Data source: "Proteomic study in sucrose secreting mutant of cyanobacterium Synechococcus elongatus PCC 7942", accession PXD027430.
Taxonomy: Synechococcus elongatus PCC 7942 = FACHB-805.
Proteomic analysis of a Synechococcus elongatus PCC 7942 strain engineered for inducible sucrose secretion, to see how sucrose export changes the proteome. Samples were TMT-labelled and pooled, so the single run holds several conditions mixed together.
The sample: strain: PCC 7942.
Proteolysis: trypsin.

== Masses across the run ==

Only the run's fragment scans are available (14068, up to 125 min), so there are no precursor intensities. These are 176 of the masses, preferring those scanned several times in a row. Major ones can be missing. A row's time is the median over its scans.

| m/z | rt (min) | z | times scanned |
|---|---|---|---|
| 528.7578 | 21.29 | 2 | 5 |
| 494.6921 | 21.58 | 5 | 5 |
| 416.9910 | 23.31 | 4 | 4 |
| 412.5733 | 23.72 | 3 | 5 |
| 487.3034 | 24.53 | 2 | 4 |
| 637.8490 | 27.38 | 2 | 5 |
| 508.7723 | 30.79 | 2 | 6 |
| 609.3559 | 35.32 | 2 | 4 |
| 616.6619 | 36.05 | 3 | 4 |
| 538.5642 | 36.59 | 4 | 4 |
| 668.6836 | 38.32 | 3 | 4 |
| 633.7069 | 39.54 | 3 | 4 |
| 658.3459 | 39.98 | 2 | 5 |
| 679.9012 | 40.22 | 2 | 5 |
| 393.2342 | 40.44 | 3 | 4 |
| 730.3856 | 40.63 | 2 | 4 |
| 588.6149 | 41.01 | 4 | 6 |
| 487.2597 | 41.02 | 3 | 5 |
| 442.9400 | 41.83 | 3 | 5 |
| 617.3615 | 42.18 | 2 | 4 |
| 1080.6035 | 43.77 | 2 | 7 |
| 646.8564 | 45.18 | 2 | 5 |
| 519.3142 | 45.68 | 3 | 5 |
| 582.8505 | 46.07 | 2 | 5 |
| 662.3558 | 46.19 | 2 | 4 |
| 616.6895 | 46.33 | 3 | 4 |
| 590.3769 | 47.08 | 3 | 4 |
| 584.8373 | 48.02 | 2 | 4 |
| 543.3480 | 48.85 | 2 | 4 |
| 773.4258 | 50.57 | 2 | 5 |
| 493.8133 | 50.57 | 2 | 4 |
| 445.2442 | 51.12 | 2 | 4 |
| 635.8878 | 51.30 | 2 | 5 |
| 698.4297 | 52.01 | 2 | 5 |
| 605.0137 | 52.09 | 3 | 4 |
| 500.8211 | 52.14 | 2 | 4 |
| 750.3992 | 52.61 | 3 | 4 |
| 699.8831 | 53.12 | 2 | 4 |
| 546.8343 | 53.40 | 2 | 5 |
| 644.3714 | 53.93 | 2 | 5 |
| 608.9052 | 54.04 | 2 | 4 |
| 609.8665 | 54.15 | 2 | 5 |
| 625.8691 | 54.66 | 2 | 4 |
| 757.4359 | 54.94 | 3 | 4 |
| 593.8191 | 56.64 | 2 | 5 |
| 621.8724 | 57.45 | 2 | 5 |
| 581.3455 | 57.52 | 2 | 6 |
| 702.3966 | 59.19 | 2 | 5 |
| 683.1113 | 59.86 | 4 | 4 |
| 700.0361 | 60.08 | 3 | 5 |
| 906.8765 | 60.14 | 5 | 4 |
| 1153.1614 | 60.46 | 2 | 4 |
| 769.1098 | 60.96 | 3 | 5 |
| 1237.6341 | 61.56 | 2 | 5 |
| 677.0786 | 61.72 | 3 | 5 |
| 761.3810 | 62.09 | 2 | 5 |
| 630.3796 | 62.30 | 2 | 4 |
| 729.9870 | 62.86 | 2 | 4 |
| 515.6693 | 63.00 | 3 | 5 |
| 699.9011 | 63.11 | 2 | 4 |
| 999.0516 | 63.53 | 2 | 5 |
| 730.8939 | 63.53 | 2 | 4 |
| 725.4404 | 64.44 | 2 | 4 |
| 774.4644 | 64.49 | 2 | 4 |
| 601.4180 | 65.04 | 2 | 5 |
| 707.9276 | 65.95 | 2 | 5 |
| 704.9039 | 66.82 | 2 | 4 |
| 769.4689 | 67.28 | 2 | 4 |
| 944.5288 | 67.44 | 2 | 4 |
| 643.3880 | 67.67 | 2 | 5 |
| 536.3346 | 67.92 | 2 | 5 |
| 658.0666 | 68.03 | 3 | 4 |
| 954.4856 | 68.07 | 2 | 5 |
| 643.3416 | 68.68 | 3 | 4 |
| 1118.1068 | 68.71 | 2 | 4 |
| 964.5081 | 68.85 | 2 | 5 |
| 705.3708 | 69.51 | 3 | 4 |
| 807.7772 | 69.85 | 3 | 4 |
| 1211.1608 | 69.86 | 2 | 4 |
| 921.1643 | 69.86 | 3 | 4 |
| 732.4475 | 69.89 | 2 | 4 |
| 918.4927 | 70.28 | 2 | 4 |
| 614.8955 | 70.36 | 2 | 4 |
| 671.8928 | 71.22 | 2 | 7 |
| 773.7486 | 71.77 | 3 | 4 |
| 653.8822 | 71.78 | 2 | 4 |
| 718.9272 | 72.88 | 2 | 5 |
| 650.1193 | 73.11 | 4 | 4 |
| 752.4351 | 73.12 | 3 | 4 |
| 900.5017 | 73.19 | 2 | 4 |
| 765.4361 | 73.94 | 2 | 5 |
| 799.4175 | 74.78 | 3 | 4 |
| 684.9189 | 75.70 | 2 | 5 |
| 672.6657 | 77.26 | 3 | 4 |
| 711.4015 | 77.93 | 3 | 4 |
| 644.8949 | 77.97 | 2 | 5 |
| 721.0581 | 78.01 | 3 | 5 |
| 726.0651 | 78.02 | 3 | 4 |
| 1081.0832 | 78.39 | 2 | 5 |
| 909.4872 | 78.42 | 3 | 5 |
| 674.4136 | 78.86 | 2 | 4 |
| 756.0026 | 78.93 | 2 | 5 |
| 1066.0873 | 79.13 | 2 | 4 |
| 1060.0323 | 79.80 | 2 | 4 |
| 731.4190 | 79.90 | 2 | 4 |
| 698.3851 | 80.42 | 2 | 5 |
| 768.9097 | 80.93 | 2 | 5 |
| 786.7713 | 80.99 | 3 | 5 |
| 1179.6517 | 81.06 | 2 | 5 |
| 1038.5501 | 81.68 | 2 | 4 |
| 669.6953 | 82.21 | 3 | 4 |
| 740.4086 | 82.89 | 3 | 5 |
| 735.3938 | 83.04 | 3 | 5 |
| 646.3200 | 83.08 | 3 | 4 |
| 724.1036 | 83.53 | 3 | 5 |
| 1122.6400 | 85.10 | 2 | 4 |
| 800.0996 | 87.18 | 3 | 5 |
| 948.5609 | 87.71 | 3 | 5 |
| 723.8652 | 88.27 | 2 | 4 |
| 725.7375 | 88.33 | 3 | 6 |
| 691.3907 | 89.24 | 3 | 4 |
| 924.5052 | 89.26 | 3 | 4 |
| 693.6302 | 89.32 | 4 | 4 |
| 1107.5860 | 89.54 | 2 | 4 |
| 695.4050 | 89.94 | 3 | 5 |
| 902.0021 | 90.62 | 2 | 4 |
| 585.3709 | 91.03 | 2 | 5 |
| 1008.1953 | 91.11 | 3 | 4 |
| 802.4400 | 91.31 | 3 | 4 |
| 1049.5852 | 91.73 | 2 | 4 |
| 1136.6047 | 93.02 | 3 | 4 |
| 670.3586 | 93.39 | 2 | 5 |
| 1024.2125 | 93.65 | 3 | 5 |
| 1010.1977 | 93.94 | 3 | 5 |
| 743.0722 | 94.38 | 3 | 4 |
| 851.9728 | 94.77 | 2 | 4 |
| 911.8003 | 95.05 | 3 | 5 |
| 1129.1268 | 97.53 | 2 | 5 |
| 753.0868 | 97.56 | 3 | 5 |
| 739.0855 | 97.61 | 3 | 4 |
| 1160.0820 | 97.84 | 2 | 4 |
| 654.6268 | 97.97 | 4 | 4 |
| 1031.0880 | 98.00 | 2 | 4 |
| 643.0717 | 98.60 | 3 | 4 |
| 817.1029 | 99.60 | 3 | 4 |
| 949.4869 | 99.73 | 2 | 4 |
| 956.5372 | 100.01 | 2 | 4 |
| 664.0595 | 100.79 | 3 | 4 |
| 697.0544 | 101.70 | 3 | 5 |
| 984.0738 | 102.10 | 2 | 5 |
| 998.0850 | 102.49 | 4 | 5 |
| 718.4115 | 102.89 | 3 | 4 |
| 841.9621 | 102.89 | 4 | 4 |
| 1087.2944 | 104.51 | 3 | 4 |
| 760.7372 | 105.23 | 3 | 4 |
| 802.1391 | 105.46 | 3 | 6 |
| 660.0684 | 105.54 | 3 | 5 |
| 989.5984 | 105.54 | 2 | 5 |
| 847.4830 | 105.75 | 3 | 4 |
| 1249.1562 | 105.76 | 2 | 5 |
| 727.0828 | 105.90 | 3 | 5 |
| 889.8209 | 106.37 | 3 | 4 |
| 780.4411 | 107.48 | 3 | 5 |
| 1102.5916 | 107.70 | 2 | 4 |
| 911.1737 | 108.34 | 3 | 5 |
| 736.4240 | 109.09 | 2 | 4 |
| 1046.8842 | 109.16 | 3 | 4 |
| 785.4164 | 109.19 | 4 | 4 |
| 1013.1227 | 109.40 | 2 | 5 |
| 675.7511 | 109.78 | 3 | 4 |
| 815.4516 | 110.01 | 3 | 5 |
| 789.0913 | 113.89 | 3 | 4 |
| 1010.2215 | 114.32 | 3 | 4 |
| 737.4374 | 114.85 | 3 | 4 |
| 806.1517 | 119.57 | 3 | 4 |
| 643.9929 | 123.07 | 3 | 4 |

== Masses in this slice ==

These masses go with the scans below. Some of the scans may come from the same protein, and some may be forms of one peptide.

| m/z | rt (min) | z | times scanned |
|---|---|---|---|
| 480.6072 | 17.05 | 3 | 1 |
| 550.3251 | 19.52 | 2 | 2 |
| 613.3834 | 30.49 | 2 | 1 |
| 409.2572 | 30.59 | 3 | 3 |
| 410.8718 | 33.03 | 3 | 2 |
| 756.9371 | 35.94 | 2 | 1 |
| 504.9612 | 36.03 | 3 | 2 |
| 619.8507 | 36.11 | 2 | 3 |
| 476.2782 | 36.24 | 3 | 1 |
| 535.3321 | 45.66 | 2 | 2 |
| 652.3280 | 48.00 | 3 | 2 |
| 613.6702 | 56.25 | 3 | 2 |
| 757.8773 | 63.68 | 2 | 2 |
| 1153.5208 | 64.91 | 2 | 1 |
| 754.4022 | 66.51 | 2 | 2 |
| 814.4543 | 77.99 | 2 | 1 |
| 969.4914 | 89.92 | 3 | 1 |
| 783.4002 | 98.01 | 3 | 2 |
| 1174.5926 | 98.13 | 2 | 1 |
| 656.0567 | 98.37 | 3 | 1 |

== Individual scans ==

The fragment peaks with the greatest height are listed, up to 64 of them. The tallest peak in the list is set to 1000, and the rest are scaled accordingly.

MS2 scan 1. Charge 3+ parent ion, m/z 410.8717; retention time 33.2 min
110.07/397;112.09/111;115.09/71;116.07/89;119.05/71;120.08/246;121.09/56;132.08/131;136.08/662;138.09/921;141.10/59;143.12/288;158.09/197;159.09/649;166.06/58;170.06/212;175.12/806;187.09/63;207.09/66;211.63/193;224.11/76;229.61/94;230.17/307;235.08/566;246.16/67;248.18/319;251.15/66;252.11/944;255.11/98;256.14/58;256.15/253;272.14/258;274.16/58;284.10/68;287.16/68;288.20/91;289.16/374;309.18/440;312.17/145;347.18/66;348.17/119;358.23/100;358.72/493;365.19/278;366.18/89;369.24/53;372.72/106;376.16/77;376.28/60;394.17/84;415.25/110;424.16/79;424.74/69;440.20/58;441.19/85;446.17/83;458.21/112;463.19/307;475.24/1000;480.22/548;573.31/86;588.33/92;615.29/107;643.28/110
Candidate sequences: no reliable match

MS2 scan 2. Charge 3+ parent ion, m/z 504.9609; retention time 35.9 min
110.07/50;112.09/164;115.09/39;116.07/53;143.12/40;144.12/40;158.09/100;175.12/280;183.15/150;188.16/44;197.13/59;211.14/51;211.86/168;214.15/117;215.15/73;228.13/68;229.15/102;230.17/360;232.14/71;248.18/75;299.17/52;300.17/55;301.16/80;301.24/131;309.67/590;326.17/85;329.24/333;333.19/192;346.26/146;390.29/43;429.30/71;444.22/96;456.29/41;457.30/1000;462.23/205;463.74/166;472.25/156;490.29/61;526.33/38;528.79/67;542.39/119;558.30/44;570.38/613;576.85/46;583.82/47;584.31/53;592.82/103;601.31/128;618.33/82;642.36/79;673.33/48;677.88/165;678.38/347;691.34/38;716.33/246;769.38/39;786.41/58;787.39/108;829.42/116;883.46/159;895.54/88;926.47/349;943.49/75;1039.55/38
Candidate sequences:
- [+229.1629]-VQLPIDRETGR (secure)
From: RNA-binding region RNP-1 (Synpcc7942_0679, Q31QF8)
Assignments: 112.09 imm. R-NH3 | 158.09 y1-NH3 | 175.12 y1 | 183.15 int(LP-CO) | 211.14 int(LP) | 230.17 whole tag | 232.14 y2 | 301.16 y5-NH3^2+ | 301.24 a1 | 309.67 y5^2+ | 326.17 int(PID) | 329.24 b1 | 333.19 y3 | 429.30 a2 | 444.22 y4-H2O | 457.30 b2 | 462.23 y4 | 463.74 y8-NH3^2+ | 472.25 y8^2+ | 526.33 b7^2+ | 528.79 y9^2+ | 542.39 a3 | 570.38 b3 | 583.82 y10-H2O^2+ | 584.31 y10-NH3^2+ | 592.82 y10^2+ | 601.31 y5-NH3 | 618.33 y5 | 716.33 y6-NH3 | 829.42 y7-NH3 | 895.54 b6 | 926.47 y8-NH3 | 943.49 y8 | 1039.55 y9-NH3

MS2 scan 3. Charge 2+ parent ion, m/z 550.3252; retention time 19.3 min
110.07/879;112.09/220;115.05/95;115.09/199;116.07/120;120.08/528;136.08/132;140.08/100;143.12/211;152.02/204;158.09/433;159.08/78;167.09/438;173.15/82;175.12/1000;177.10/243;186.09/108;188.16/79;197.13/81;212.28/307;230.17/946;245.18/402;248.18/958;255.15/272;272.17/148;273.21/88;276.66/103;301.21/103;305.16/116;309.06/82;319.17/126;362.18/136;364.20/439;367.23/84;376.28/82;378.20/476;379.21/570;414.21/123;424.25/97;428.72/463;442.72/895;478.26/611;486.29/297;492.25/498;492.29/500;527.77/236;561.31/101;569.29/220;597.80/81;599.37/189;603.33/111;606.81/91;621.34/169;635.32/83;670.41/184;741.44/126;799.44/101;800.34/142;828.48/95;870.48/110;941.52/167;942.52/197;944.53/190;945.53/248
Candidate sequences:
- [+229.1629]-AGQIAASPR (secure)
From: Photosystem I iron-sulfur center (psaC, Q31QV2)
Assignments: 112.09 imm. R-NH3 | 158.09 y1-NH3 | 175.12 y1 | 230.17 whole tag | 255.15 y2-NH3 | 272.17 y2 | 273.21 a1 | 301.21 b1 | 486.29 b3 | 599.37 b4 | 670.41 b5 | 741.44 b6 | 799.44 y8 | 828.48 b7

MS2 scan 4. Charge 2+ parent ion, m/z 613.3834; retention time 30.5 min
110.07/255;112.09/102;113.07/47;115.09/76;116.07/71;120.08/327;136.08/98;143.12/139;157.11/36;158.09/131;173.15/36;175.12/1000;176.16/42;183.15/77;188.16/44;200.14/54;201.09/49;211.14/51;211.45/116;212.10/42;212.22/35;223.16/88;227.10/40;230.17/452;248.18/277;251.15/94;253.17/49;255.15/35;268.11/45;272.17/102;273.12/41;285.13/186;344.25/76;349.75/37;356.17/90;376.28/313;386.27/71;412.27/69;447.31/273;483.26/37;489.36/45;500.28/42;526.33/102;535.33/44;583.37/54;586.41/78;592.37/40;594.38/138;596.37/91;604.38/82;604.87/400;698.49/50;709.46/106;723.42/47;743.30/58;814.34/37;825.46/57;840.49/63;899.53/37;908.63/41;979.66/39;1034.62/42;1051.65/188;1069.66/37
Candidate sequences:
- [+229.1629]-RVQLPIDR (probable)
From: RNA-binding region RNP-1 (Synpcc7942_0679, Q31QF8)
Assignments: 112.09 imm. R-NH3 | 157.11 y1-H2O | 158.09 y1-NH3 | 175.12 y1 | 230.17 whole tag | 273.12 y2-NH3 | 386.27 b1 | 412.27 b5^2+ | 483.26 y4-NH3 | 500.28 y4 | 526.33 b7^2+ | 596.37 b3-NH3 | 604.38 p-H2O^2+ | 604.87 p-NH3^2+ | 709.46 b4-NH3 | 723.42 y6-H2O | 840.49 y7 | 1034.62 b7-NH3 | 1051.65 b7

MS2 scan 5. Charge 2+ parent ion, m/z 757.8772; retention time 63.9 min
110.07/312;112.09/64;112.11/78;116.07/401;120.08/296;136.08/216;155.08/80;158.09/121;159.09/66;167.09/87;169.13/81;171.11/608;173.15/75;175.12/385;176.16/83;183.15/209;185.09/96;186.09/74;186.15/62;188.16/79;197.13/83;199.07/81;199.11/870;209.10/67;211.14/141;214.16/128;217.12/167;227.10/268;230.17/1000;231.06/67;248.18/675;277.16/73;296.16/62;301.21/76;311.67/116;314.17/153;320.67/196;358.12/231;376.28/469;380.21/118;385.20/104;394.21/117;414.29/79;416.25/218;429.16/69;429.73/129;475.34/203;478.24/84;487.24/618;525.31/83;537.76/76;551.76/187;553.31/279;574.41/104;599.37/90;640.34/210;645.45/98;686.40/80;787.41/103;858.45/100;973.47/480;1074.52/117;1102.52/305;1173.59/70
Candidate sequences:
- [+229.1629]-WHSFADEVPTP (secure)
From: Chromophore lyase CpcT/CpeT (cpcT, A0A0H3K745)
Assignments: 110.07 imm. H | 116.07 y1 | 120.08 imm. F | 159.09 imm. W | 169.13 int(VP-CO) | 197.13 int(VP) | 199.11 y2-H2O | 217.12 y2 | 230.17 whole tag | 296.16 y3-H2O | 314.17 y3 | 416.25 b1 | 429.73 b5^2+ | 478.24 b6-H2O^2+ | 487.24 b6^2+ | 525.31 a2 | 551.76 b7^2+ | 553.31 b2 | 640.34 b3 | 787.41 b4 | 858.45 b5 | 973.47 b6 | 1074.52 a7 | 1102.52 b7

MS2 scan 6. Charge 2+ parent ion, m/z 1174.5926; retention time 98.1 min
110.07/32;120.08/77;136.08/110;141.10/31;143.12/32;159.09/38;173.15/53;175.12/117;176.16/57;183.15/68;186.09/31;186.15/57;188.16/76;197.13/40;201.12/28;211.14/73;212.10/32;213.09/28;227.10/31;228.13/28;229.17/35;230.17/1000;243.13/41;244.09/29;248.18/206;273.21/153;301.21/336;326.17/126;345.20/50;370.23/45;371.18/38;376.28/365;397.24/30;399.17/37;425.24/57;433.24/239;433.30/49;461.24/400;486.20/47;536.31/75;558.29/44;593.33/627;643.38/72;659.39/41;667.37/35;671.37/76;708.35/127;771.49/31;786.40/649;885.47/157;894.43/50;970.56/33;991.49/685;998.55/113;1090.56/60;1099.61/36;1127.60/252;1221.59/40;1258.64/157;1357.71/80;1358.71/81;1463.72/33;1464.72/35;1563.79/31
Candidate sequences:
- [+229.1629]-AC[+57.0215]PLDVLEMVPWDGC[+57.0215]K[+229.1629] (secure)
From: Photosystem I iron-sulfur center (psaC, Q31QV2)
Assignments: 159.09 imm. W | 183.15 int(PL-CO) | 197.13 int(VP) | 211.14 int(PL) | 230.17 whole tag | 243.13 int(LE) | 273.21 a1 | 301.21 b1 | 326.17 int(PLD) | 371.18 int(C[+57.0215]PL) | 376.28 y1 | 399.17 int(PWD) | 425.24 int(PLDV) | 433.24 a2 | 461.24 b2 | 486.20 int(C[+57.0215]PLD) | 536.31 y2 | 558.29 b3 | 593.33 y3 | 643.38 a4 | 667.37 int(PLDVLE) | 671.37 b4 | 708.35 y4 | 786.40 b5 | 885.47 b6 | 894.43 y5 | 970.56 a7 | 991.49 y6 | 998.55 b7 | 1090.56 y7 | 1099.61 a8 | 1127.60 b8 | 1221.59 y8 | 1258.64 b9 | 1357.71 b10 | 1358.71 b10 isotope | 1463.72 y10 | 1464.72 y10 isotope

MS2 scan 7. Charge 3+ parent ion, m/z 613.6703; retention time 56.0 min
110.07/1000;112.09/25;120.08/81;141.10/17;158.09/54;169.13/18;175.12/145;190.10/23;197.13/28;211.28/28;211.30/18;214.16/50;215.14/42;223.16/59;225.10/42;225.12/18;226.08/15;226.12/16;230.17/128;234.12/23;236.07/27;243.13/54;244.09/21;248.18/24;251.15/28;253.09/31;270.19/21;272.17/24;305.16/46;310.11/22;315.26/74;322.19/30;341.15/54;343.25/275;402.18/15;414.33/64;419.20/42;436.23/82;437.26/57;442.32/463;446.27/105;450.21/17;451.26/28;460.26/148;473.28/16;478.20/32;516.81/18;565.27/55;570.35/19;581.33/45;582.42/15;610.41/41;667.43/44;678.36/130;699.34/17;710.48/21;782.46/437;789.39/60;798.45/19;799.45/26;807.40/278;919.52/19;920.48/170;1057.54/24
Candidate sequences:
- [+229.1629]-LVPAGDHIEIENFR (secure)
From: Chromophore lyase CpcT/CpeT (cpcT, A0A0H3K745)
Assignments: 110.07 imm. H | 112.09 imm. R-NH3 | 120.08 imm. F | 158.09 y1-NH3 | 169.13 int(VP-CO) | 175.12 y1 | 197.13 int(VP) | 215.14 int(IE-CO) | 223.16 int(HI-CO) | 225.10 int(DH-CO) | 225.12 int(IE-H2O) | 226.08 int(EN-H2O) | 226.12 int(PAG) | 230.17 whole tag | 243.13 int(IE) | 244.09 int(EN) | 251.15 int(HI) | 253.09 int(DH) | 305.16 y2-NH3 | 310.11 int(GDH) | 315.26 a1 | 322.19 y2 | 341.15 int(PAGD) | 343.25 b1 | 414.33 a2 | 419.20 y3-NH3 | 436.23 y3 | 442.32 b2 | 451.26 b7-H2O^2+ | 460.26 b7^2+ | 478.20 int(PAGDH) | 516.81 b8^2+ | 565.27 y4 | 581.33 b9^2+ | 582.42 a4 | 610.41 b4 | 667.43 b5 | 678.36 y5 | 699.34 y12^2+ | 782.46 b6 | 789.39 y6-H2O | 807.40 y6 | 919.52 b7 | 920.48 y7 | 1057.54 y8

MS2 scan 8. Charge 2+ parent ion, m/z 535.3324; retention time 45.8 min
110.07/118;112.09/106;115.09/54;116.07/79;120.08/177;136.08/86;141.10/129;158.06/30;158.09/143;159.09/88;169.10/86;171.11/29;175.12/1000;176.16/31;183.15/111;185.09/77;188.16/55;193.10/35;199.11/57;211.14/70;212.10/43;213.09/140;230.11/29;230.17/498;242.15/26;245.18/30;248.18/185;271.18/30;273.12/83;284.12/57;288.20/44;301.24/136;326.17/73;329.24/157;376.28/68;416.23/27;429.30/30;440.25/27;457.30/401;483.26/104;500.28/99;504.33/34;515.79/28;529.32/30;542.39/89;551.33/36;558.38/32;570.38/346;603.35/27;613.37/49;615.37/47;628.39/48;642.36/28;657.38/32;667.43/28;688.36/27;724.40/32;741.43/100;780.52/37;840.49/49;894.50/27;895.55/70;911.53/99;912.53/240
Compared with scan 4, this peptide measures about 156.10 Da lighter. Shared peaks include scan 4's y1 and y4. Moved by the same mass: scan 4's b7 to 895.55 (b6 here).
Candidate sequences:
- [+229.1629]-VQLPIDR (secure)
From: RNA-binding region RNP-1 (Synpcc7942_0679, Q31QF8)
Assignments: 112.09 imm. R-NH3 | 158.09 y1-NH3 | 175.12 y1 | 183.15 int(LP-CO) | 211.14 int(LP) | 230.17 whole tag | 242.15 int(QL) | 273.12 y2-NH3 | 301.24 a1 | 326.17 int(PID) | 329.24 b1 | 429.30 a2 | 457.30 b2 | 483.26 y4-NH3 | 500.28 y4 | 542.39 a3 | 570.38 b3 | 613.37 y5 | 667.43 b4 | 724.40 y6-NH3 | 741.43 y6 | 780.52 b5 | 895.55 b6

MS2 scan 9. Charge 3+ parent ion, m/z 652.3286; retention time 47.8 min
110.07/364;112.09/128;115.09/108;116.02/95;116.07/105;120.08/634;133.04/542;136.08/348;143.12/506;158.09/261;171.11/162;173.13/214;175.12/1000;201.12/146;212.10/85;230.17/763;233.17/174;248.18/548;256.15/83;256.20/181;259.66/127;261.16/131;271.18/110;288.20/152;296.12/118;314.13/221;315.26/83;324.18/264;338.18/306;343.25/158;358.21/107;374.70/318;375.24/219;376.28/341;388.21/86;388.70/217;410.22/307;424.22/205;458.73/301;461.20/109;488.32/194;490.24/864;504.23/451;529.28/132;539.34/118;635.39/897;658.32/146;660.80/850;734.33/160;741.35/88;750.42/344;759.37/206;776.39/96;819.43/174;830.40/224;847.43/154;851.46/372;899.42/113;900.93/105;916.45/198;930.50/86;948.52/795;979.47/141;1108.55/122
Candidate sequences:
- [+229.1629]-RC[+57.0215]ETAC[+57.0215]PTDFLSIR (secure)
From: Photosystem I iron-sulfur center (psaC, Q31QV2)
Assignments: 112.09 imm. R-NH3 | 120.08 imm. F | 133.04 imm. C(cam) | 158.09 y1-NH3 | 173.13 int(LS-CO) | 175.12 y1 | 201.12 int(LS) | 230.17 whole tag | 233.17 int(FL-CO) | 261.16 int(FL) | 271.18 y2-NH3 | 288.20 y2 | 296.12 int(PTD-H2O) | 314.13 int(PTD) | 338.18 b3^2+ | 358.21 y3-NH3 | 375.24 y3 | 388.70 b4^2+ | 424.22 b5^2+ | 461.20 int(PTDF) | 488.32 y4 | 504.23 b6^2+ | 529.28 b2-NH3 | 635.39 y5 | 658.32 b3-NH3 | 660.80 b9^2+ | 734.33 b10^2+ | 750.42 y6 | 759.37 b4-NH3 | 776.39 b4 | 819.43 a5 | 830.40 b5-NH3 | 847.43 b5 | 851.46 y7 | 930.50 y8-H2O | 948.52 y8 | 1108.55 y9

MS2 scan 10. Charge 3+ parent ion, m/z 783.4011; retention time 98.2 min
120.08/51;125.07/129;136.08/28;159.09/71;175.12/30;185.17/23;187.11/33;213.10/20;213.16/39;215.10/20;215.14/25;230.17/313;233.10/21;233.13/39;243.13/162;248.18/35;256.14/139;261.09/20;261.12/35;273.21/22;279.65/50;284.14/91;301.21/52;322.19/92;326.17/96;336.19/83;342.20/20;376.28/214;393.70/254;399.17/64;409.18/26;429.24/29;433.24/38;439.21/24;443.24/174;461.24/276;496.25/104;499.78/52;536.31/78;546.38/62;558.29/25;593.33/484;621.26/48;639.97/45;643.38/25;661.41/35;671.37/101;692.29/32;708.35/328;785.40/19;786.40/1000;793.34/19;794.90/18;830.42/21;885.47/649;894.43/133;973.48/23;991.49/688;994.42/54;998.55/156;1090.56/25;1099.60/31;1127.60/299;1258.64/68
The same neutral mass as scan 6, in a different charge state and at about the same time. Shared peaks include scan 6's b9, y1, y2, y3, y4, y5, y6 and y7.
Candidate sequences:
- [+229.1629]-AC[+57.0215]PLDVLEMVPWDGC[+57.0215]K[+229.1629] (secure)
From: Photosystem I iron-sulfur center (psaC, Q31QV2)
Assignments: 159.09 imm. W | 185.17 int(VL-CO) | 187.11 int(DV-CO) | 213.16 int(VL) | 215.10 int(DV) | 215.14 int(LE-CO) | 230.17 whole tag | 233.10 int(EM-CO) | 243.13 int(LE) | 256.14 int(PW-CO) | 261.09 int(EM) | 273.21 a1 | 284.14 int(PW) | 301.21 b1 | 326.17 int(PLD) | 342.20 int(VLE) | 376.28 y1 | 399.17 int(PWD) | 433.24 a2 | 439.21 y5-NH3^2+ | 461.24 b2 | 496.25 y6^2+ | 536.31 y2 | 558.29 b3 | 593.33 y3 | 643.38 a4 | 671.37 b4 | 708.35 y4 | 786.40 b5 | 885.47 b6 | 894.43 y5 | 973.48 y6-H2O | 991.49 y6 | 998.55 b7 | 1090.56 y7 | 1099.60 a8 | 1127.60 b8 | 1258.64 b9

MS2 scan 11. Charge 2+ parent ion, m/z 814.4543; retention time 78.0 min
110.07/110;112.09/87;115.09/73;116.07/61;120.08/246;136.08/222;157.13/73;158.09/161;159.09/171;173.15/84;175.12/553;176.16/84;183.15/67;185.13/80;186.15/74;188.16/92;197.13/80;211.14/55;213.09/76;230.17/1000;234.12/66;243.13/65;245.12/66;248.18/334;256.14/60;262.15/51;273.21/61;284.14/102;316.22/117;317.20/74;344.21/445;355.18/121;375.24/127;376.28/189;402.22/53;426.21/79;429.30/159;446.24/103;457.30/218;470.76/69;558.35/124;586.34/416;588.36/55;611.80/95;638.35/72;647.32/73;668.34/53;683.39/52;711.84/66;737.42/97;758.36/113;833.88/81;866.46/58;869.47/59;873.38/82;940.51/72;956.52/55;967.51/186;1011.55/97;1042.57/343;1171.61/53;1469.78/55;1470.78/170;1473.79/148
Candidate sequences:
- [+229.1629]-NLEPWAALELSR (secure)
From: Glycerophosphoryl diester phosphodiesterase membrane domain-containing protein (Synpcc7942_0383, Q31RA4)
Assignments: 112.09 imm. R-NH3 | 158.09 y1-NH3 | 159.09 imm. W | 175.12 y1 | 230.17 whole tag | 245.12 y2-NH3 | 262.15 y2 | 316.22 a1 | 344.21 b1 | 355.18 int(PWA) | 375.24 y3 | 426.21 int(PWAA) | 429.30 a2 | 457.30 b2 | 558.35 a3 | 586.34 b3 | 668.34 int(PWAALE) | 683.39 b4 | 869.47 b5 | 940.51 b6 | 1011.55 b7 | 1042.57 y9 | 1171.61 y10

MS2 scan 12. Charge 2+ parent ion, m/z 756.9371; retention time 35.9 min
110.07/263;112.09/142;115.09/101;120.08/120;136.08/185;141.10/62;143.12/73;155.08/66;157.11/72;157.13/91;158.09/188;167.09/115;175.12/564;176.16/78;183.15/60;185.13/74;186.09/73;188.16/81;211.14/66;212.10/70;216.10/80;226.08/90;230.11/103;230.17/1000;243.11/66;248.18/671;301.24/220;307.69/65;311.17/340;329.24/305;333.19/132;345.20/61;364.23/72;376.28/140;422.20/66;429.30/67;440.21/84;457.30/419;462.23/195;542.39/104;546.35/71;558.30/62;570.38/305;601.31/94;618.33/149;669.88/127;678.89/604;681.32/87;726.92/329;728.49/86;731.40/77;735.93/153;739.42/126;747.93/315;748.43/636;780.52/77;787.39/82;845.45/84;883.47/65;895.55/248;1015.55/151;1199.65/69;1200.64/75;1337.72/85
The same neutral mass as scan 2, at another charge and at about the same time. Recurring here: that scan's b1, b2, b3, b6, y1, y3, y4 and y5.
Candidate sequences:
- [+229.1629]-VQLPIDRETGR (secure)
From: RNA-binding region RNP-1 (Synpcc7942_0679, Q31QF8)
Assignments: 112.09 imm. R-NH3 | 157.11 y1-H2O | 158.09 y1-NH3 | 175.12 y1 | 230.17 whole tag | 301.24 a1 | 329.24 b1 | 333.19 y3 | 429.30 a2 | 457.30 b2 | 462.23 y4 | 542.39 a3 | 570.38 b3 | 601.31 y5-NH3 | 618.33 y5 | 669.88 b10^2+ | 747.93 p-H2O^2+ | 748.43 p-NH3^2+ | 780.52 b5 | 895.55 b6

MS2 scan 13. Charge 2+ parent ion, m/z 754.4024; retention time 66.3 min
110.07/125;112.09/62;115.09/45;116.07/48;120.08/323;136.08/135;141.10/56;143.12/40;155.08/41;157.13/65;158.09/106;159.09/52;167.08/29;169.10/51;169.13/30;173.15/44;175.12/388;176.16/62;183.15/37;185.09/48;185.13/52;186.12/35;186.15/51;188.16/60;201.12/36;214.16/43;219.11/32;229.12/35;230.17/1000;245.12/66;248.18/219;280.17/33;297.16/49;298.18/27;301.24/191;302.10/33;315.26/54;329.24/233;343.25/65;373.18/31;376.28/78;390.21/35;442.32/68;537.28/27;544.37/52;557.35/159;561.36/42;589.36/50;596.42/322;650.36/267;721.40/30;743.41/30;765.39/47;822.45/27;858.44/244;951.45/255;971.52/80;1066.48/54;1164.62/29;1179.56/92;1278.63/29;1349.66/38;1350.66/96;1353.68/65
Candidate sequences:
- [+229.1629]-VIDGEDLFGASR (secure)
From: Chromophore lyase CpcT/CpeT (cpcT, A0A0H3K745)
Assignments: 112.09 imm. R-NH3 | 120.08 imm. F | 158.09 y1-NH3 | 175.12 y1 | 201.12 int(ID-CO) | 229.12 int(ID) | 230.17 whole tag | 245.12 y2-NH3 | 301.24 a1 | 302.10 int(DGE) | 329.24 b1 | 373.18 y4-NH3 | 390.21 y4 | 442.32 b2 | 537.28 y5 | 557.35 b3 | 650.36 y6 | 743.41 b5 | 765.39 y7 | 858.44 b6 | 951.45 y9 | 971.52 b7 | 1066.48 y10 | 1179.56 y11

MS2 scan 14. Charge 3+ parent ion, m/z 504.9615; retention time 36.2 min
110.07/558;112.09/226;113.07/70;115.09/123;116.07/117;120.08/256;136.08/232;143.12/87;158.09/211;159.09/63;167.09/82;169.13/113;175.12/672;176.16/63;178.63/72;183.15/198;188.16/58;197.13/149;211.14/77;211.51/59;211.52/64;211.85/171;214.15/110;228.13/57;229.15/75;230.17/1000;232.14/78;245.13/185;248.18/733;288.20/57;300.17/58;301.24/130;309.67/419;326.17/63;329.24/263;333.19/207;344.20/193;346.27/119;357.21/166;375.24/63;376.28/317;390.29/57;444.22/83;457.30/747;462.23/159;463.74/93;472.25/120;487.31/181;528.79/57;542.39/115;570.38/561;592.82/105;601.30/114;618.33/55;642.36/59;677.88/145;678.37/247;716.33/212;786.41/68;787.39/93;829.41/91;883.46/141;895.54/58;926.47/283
The same precursor as scan 2 and at about the same time. Shared peaks include scan 2's y2, y3, y4, y5, y5^2+, y8^2+, y9^2+ and y10^2+.
Candidate sequences:
- [+229.1629]-VQLPIDRETGR (secure)
From: RNA-binding region RNP-1 (Synpcc7942_0679, Q31QF8)
Assignments: 112.09 imm. R-NH3 | 158.09 y1-NH3 | 175.12 y1 | 183.15 int(LP-CO) | 211.14 int(LP) | 230.17 whole tag | 232.14 y2 | 301.24 a1 | 309.67 y5^2+ | 326.17 int(PID) | 329.24 b1 | 333.19 y3 | 444.22 y4-H2O | 457.30 b2 | 462.23 y4 | 463.74 y8-NH3^2+ | 472.25 y8^2+ | 528.79 y9^2+ | 542.39 a3 | 570.38 b3 | 592.82 y10^2+ | 601.30 y5-NH3 | 618.33 y5 | 716.33 y6-NH3 | 829.41 y7-NH3 | 895.54 b6 | 926.47 y8-NH3

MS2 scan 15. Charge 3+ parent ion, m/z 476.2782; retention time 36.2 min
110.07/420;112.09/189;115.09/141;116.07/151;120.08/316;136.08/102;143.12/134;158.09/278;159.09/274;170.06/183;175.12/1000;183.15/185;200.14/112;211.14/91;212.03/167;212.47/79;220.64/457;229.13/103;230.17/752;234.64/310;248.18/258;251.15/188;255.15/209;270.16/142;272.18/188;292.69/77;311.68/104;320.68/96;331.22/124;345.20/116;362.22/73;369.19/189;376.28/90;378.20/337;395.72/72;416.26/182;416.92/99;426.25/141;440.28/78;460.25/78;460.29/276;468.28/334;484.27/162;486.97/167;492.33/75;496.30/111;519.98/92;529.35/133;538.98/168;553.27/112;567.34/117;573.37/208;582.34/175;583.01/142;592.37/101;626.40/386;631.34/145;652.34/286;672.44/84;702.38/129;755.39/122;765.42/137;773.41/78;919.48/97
Candidate sequences:
- [+229.1629]-THATDVLTLAR (secure)
From: Chromophore lyase CpcT/CpeT (cpcT, A0A0H3K745)
Assignments: 110.07 imm. H | 112.09 imm. R-NH3 | 158.09 y1-NH3 | 175.12 y1 | 229.13 y2-NH3 | 230.17 whole tag | 234.64 b2^2+ | 270.16 b3^2+ | 311.68 b4-H2O^2+ | 320.68 b4^2+ | 331.22 b1 | 369.19 b5-H2O^2+ | 378.20 b5^2+ | 440.28 a2 | 460.29 y4 | 468.28 b2 | 484.27 b7^2+ | 573.37 y5 | 582.34 b9-H2O^2+ | 672.44 y6 | 755.39 b5
Probably co-isolated: [+229.1629]-DRFAAEK[+229.1629]PLAGIR, 4+, precursor 476.29. Ions: 416.26 y4 | 529.35 y5 | 626.40 y6 | 919.48 b6

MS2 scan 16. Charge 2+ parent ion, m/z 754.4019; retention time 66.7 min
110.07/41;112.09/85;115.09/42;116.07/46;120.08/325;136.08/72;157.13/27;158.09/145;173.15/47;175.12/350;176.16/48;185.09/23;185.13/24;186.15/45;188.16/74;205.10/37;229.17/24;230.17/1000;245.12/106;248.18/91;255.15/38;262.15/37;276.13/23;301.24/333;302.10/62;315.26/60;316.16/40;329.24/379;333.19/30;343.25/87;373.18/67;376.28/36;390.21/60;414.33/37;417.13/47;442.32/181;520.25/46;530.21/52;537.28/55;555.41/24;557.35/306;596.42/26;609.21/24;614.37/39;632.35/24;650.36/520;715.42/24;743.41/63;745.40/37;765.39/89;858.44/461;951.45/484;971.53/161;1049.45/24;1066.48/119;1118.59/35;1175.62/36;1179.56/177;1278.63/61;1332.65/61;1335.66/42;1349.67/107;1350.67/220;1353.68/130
Same precursor as scan 13 and at about the same time. Recurring here: that scan's y1, y4, y5, y6, y7, y9, y10 and y11.
Candidate sequences:
- [+229.1629]-VIDGEDLFGASR (secure)
From: Chromophore lyase CpcT/CpeT (cpcT, A0A0H3K745)
Assignments: 112.09 imm. R-NH3 | 120.08 imm. F | 158.09 y1-NH3 | 175.12 y1 | 205.10 int(FG) | 230.17 whole tag | 245.12 y2-NH3 | 262.15 y2 | 276.13 int(FGA) | 301.24 a1 | 302.10 int(DGE) | 316.16 y3-NH3 | 329.24 b1 | 333.19 y3 | 373.18 y4-NH3 | 390.21 y4 | 414.33 a2 | 417.13 int(DGED) | 442.32 b2 | 520.25 y5-NH3 | 537.28 y5 | 557.35 b3 | 614.37 b4 | 632.35 y6-H2O | 650.36 y6 | 715.42 a5 | 743.41 b5 | 745.40 p-H2O^2+ | 765.39 y7 | 858.44 b6 | 951.45 y9 | 971.53 b7 | 1049.45 y10-NH3 | 1066.48 y10 | 1118.59 b8 | 1175.62 b9 | 1179.56 y11

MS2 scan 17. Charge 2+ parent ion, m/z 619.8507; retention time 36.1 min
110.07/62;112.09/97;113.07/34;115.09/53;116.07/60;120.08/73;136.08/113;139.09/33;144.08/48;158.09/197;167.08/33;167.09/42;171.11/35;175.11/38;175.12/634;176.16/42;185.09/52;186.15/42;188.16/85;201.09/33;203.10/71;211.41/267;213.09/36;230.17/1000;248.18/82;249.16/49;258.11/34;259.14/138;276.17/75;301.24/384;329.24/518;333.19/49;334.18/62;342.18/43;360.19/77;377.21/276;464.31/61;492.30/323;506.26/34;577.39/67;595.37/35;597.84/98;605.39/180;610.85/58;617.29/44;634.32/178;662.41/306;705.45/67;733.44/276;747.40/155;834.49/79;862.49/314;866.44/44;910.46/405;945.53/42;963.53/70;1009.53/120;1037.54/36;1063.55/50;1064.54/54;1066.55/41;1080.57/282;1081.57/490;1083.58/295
Candidate sequences:
- [+229.1629]-VYLGAETTR (secure)
From: Photosystem I iron-sulfur center (psaC, Q31QV2)
Assignments: 112.09 imm. R-NH3 | 136.08 imm. Y | 158.09 y1-NH3 | 171.11 int(LG) | 175.11 int(TT-CO) | 175.12 y1 | 185.09 int(TT-H2O) | 201.09 int(AE) | 203.10 int(TT) | 230.17 whole tag | 258.11 int(GAE) | 259.14 y2-NH3 | 276.17 y2 | 301.24 a1 | 329.24 b1 | 334.18 int(YLG) | 360.19 y3-NH3 | 377.21 y3 | 464.31 a2 | 492.30 b2 | 506.26 y4 | 577.39 a3 | 605.39 b3 | 610.85 p-H2O^2+ | 617.29 y6-NH3 | 634.32 y6 | 662.41 b4 | 705.45 a5 | 733.44 b5 | 747.40 y7 | 834.49 a6 | 862.49 b6 | 910.46 y8 | 945.53 b7-H2O | 963.53 b7

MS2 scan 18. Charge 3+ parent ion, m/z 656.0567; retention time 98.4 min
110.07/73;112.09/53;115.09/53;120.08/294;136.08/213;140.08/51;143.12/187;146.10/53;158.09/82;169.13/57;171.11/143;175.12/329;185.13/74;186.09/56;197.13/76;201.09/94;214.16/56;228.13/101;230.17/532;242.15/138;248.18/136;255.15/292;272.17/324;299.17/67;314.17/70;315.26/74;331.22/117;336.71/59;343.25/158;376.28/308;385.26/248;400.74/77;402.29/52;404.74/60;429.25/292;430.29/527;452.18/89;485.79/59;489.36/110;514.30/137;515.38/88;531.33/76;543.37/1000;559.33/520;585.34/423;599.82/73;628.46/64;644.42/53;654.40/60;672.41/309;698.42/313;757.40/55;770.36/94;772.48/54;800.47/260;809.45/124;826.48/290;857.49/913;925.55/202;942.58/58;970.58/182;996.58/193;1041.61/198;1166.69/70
Candidate sequences:
- [+229.1629]-LSELQGLAVQLAELPR (secure)
From: Nuclease SbcCD subunit C (Synpcc7942_2009, Q31LN0)
Assignments: 112.09 imm. R-NH3 | 143.12 int(GL-CO) | 158.09 y1-NH3 | 171.11 int(GL) | 175.12 y1 | 185.13 int(LA) | 186.09 int(QG) | 201.09 int(AE) | 214.16 int(LQ-CO) | 228.13 int(VQ) | 230.17 whole tag | 242.15 int(LQ) | 255.15 y2-NH3 | 272.17 y2 | 299.17 int(LQG) | 314.17 int(LAE) | 315.26 a1 | 343.25 b1 | 385.26 y3 | 402.29 a2 | 404.74 y7-H2O^2+ | 430.29 b2 | 514.30 y4 | 531.33 a3 | 559.33 b3 | 585.34 y5 | 644.42 a4 | 654.40 b4-H2O | 672.41 b4 | 698.42 y6 | 772.48 a5 | 800.47 b5 | 809.45 y7-NH3 | 826.48 y7 | 857.49 b6 | 925.55 y8 | 942.58 a7 | 970.58 b7 | 996.58 y9 | 1041.61 b8 | 1166.69 y11

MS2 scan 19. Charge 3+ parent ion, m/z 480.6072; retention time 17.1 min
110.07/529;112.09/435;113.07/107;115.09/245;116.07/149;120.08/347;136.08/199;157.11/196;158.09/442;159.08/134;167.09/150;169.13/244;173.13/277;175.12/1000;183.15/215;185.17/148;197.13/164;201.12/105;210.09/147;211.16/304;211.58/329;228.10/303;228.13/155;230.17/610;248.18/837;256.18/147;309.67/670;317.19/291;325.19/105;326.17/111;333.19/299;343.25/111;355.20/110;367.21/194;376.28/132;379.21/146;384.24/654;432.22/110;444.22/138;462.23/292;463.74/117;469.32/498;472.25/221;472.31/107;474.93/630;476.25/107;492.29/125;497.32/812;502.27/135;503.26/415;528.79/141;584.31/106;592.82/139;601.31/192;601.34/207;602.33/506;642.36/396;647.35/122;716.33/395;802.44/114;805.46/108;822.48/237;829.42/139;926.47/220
Compared with scan 12, this peptide measures about 73.06 Da lighter. Recurring here: that scan's y1, y3 and y4. Moved by the same mass: scan 12's b1 to 256.18 (b2 here), b2 to 384.24 (b3 here), b3 to 497.32 (b4 here), b6 to 822.48 (b7 here).
Candidate sequences:
- RVQLPIDRETGR (secure)
From: RNA-binding region RNP-1 (Synpcc7942_0679, Q31QF8)
Assignments: 112.09 imm. R-NH3 | 120.08 b2-NH3^2+ | 157.11 y1-H2O | 158.09 y1-NH3 | 159.08 int(TG) | 175.12 y1 | 228.13 int(VQ) | 256.18 b2 | 309.67 y5^2+ | 326.17 int(PID) | 333.19 y3 | 367.21 b3-NH3 | 384.24 b3 | 444.22 y4-H2O | 462.23 y4 | 463.74 y8-NH3^2+ | 469.32 a4 | 472.25 y8^2+ | 474.93 p-NH3^3+ | 497.32 b4 | 528.79 y9^2+ | 584.31 y10-NH3^2+ | 592.82 y10^2+ | 601.31 y5-NH3 | 642.36 y11^2+ | 716.33 y6-NH3 | 805.46 b7-NH3 | 822.48 b7 | 829.42 y7-NH3 | 926.47 y8-NH3

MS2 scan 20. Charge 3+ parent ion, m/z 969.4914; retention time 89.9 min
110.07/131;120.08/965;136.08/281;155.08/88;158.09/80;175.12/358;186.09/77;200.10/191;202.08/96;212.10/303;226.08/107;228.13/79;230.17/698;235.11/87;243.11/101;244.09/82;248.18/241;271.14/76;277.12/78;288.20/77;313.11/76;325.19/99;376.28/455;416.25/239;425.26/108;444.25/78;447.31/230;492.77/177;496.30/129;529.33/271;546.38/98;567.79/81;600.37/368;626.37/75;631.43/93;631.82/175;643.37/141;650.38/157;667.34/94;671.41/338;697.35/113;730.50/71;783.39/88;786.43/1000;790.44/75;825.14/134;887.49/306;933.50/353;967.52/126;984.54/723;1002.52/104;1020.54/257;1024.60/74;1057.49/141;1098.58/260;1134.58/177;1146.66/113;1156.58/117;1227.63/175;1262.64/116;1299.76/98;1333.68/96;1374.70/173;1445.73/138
Candidate sequences:
- [+229.1629]-WLAADFSNQAQAFENPPFFAHIR (secure)
From: Chromophore lyase CpcT/CpeT (cpcT, A0A0H3K745)
Assignments: 110.07 imm. H | 120.08 imm. F | 158.09 y1-NH3 | 175.12 y1 | 200.10 int(QA) | 202.08 int(SN) | 212.10 int(NP) | 226.08 int(EN-H2O) | 230.17 whole tag | 235.11 int(FS) | 243.11 int(NQ) | 244.09 int(EN) | 271.14 int(AQA) | 277.12 int(FE) | 288.20 y2 | 416.25 b1 | 425.26 y3 | 444.25 y7^2+ | 492.77 y8^2+ | 496.30 y4 | 529.33 b2 | 600.37 b3 | 643.37 y5 | 671.41 b4 | 697.35 int(PPFFAH) | 786.43 b5 | 790.44 y6 | 887.49 y7 | 933.50 b6 | 967.52 y8-NH3 | 984.54 y8 | 1002.52 b7-H2O | 1020.54 b7 | 1098.58 y9 | 1134.58 b8 | 1227.63 y10 | 1262.64 b9 | 1333.68 b10 | 1374.70 y11 | 1445.73 y12

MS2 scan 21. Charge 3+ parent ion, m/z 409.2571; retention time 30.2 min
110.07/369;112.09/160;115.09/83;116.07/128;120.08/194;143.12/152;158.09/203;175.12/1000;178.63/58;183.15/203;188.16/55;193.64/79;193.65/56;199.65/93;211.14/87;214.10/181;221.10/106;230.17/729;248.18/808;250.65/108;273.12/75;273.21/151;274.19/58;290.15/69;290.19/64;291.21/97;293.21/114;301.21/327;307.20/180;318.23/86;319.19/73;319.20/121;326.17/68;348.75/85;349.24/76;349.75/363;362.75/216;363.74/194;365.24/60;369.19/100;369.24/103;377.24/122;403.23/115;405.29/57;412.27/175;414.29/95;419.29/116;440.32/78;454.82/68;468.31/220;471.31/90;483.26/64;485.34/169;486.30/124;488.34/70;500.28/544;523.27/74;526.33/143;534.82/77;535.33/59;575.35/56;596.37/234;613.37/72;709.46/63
The same neutral mass as scan 4, at another charge and at about the same time. Recurring here: scan 4's b5^2+, b7^2+, y1 and y4.
Candidate sequences:
- [+229.1629]-RVQLPIDR (secure)
From: RNA-binding region RNP-1 (Synpcc7942_0679, Q31QF8)
Assignments: 112.09 imm. R-NH3 | 158.09 y1-NH3 | 175.12 y1 | 193.64 b1^2+ | 230.17 whole tag | 250.65 y4^2+ | 273.12 y2-NH3 | 290.15 y2 | 307.20 b3^2+ | 326.17 int(PID) | 363.74 b4^2+ | 403.23 y3 | 412.27 b5^2+ | 468.31 b2-NH3 | 483.26 y4-NH3 | 485.34 b2 | 500.28 y4 | 526.33 b7^2+ | 596.37 b3-NH3 | 613.37 y5 | 709.46 b4-NH3

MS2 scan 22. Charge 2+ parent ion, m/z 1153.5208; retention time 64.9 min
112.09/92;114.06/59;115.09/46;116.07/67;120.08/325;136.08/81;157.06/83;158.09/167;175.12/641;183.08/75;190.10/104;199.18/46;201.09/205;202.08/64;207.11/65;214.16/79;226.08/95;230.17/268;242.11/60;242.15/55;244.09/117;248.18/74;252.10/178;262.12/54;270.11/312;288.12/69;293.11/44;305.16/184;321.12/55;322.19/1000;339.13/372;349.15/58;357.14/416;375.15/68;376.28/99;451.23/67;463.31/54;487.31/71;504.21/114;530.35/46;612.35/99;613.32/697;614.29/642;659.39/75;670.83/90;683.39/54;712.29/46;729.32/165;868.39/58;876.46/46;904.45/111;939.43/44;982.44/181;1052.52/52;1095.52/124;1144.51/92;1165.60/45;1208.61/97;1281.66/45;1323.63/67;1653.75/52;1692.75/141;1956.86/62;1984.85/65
Candidate sequences:
- [+42.0106]-ASSSFNSNEDLLNRDYEFR (secure)
From: Glycerophosphoryl diester phosphodiesterase membrane domain-containing protein (Synpcc7942_0383, Q31RA4)
Assignments: 112.09 imm. R-NH3 | 114.06 b1 | 120.08 imm. F | 136.08 imm. Y | 158.09 y1-NH3 | 175.12 y1 | 183.08 b2-H2O | 201.09 b2 | 202.08 int(NS) | 226.08 int(NE-H2O) | 244.09 int(NE) | 262.12 int(FN) | 270.11 b3-H2O | 288.12 b3 | 293.11 int(YE) | 305.16 y2-NH3 | 322.19 y2 | 349.15 int(SFN) | 357.14 b4-H2O | 375.15 b4 | 451.23 y3 | 504.21 b5-H2O | 613.32 y9^2+ | 614.29 y4 | 670.83 y10^2+ | 712.29 y5-NH3 | 729.32 y5 | 868.39 y6-NH3 | 982.44 y7-NH3 | 1095.52 y8-NH3 | 1144.51 p-H2O^2+ | 1208.61 y9-NH3 | 1323.63 y10-NH3 | 1653.75 y13-NH3 | 1692.75 b15 | 1956.86 a17 | 1984.85 b17

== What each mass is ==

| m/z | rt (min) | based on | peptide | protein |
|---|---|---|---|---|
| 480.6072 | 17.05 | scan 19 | RVQLPIDRETGR | RNA-binding region RNP-1 (Q31QF8) |
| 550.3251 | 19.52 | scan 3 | [+229.1629]-AGQIAASPR | psaC |
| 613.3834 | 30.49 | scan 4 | [+229.1629]-RVQLPIDR | RNA-binding region RNP-1 (Q31QF8) |
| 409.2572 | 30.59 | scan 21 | [+229.1629]-RVQLPIDR | RNA-binding region RNP-1 (Q31QF8) |
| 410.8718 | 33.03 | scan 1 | unassigned | - |
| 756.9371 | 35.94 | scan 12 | [+229.1629]-VQLPIDRETGR | RNA-binding region RNP-1 (Q31QF8) |
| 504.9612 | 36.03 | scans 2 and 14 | [+229.1629]-VQLPIDRETGR | RNA-binding region RNP-1 (Q31QF8) |
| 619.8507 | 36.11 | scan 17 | [+229.1629]-VYLGAETTR | psaC |
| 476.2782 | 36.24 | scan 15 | [+229.1629]-THATDVLTLAR | cpcT |
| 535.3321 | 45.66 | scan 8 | [+229.1629]-VQLPIDR | RNA-binding region RNP-1 (Q31QF8) |
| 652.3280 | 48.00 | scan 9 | [+229.1629]-RC[+57.0215]ETAC[+57.0215]PTDFLSIR | psaC |
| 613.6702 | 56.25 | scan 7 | [+229.1629]-LVPAGDHIEIENFR | cpcT |
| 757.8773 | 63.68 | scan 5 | [+229.1629]-WHSFADEVPTP | cpcT |
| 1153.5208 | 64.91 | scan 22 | [+42.0106]-ASSSFNSNEDLLNRDYEFR | Glycerophosphoryl diester phosphodiesterase membrane domain-containing protein (Q31RA4) |
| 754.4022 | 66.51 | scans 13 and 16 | [+229.1629]-VIDGEDLFGASR | cpcT |
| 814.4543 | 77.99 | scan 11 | [+229.1629]-NLEPWAALELSR | Glycerophosphoryl diester phosphodiesterase membrane domain-containing protein (Q31RA4) |
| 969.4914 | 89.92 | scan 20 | [+229.1629]-WLAADFSNQAQAFENPPFFAHIR | cpcT |
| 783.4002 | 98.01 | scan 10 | [+229.1629]-AC[+57.0215]PLDVLEMVPWDGC[+57.0215]K[+229.1629] | psaC |
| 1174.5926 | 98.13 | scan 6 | [+229.1629]-AC[+57.0215]PLDVLEMVPWDGC[+57.0215]K[+229.1629] | psaC |
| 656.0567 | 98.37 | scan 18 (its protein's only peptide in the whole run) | [+229.1629]-LSELQGLAVQLAELPR | Nuclease SbcCD subunit C (Q31LN0) (rests on one peptide) |

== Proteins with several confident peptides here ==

- Scans 2, 4, 8, 12, 14, 19 and 21: 4 peptides of RNA-binding region RNP-1 (Synpcc7942_0679, Q31QF8). These scans cover residues 29-40 of its 107 residues.
- Scans 3, 6, 9, 10 and 17: 4 peptides of Photosystem I iron-sulfur center (psaC, Q31QV2). These scans cover residues 20-44 and 53-75 of its 81 residues.
- Scans 5, 7, 13, 15, 16 and 20: 5 peptides of Chromophore lyase CpcT/CpeT (cpcT, A0A0H3K745). These scans cover residues 2-35, 72-97 and 187-197 of its 197 residues.
- Scans 11 and 22: 2 peptides of Glycerophosphoryl diester phosphodiesterase membrane domain-containing protein (Synpcc7942_0383, Q31RA4). These scans cover residues 2-20 and 157-168 of its 228 residues.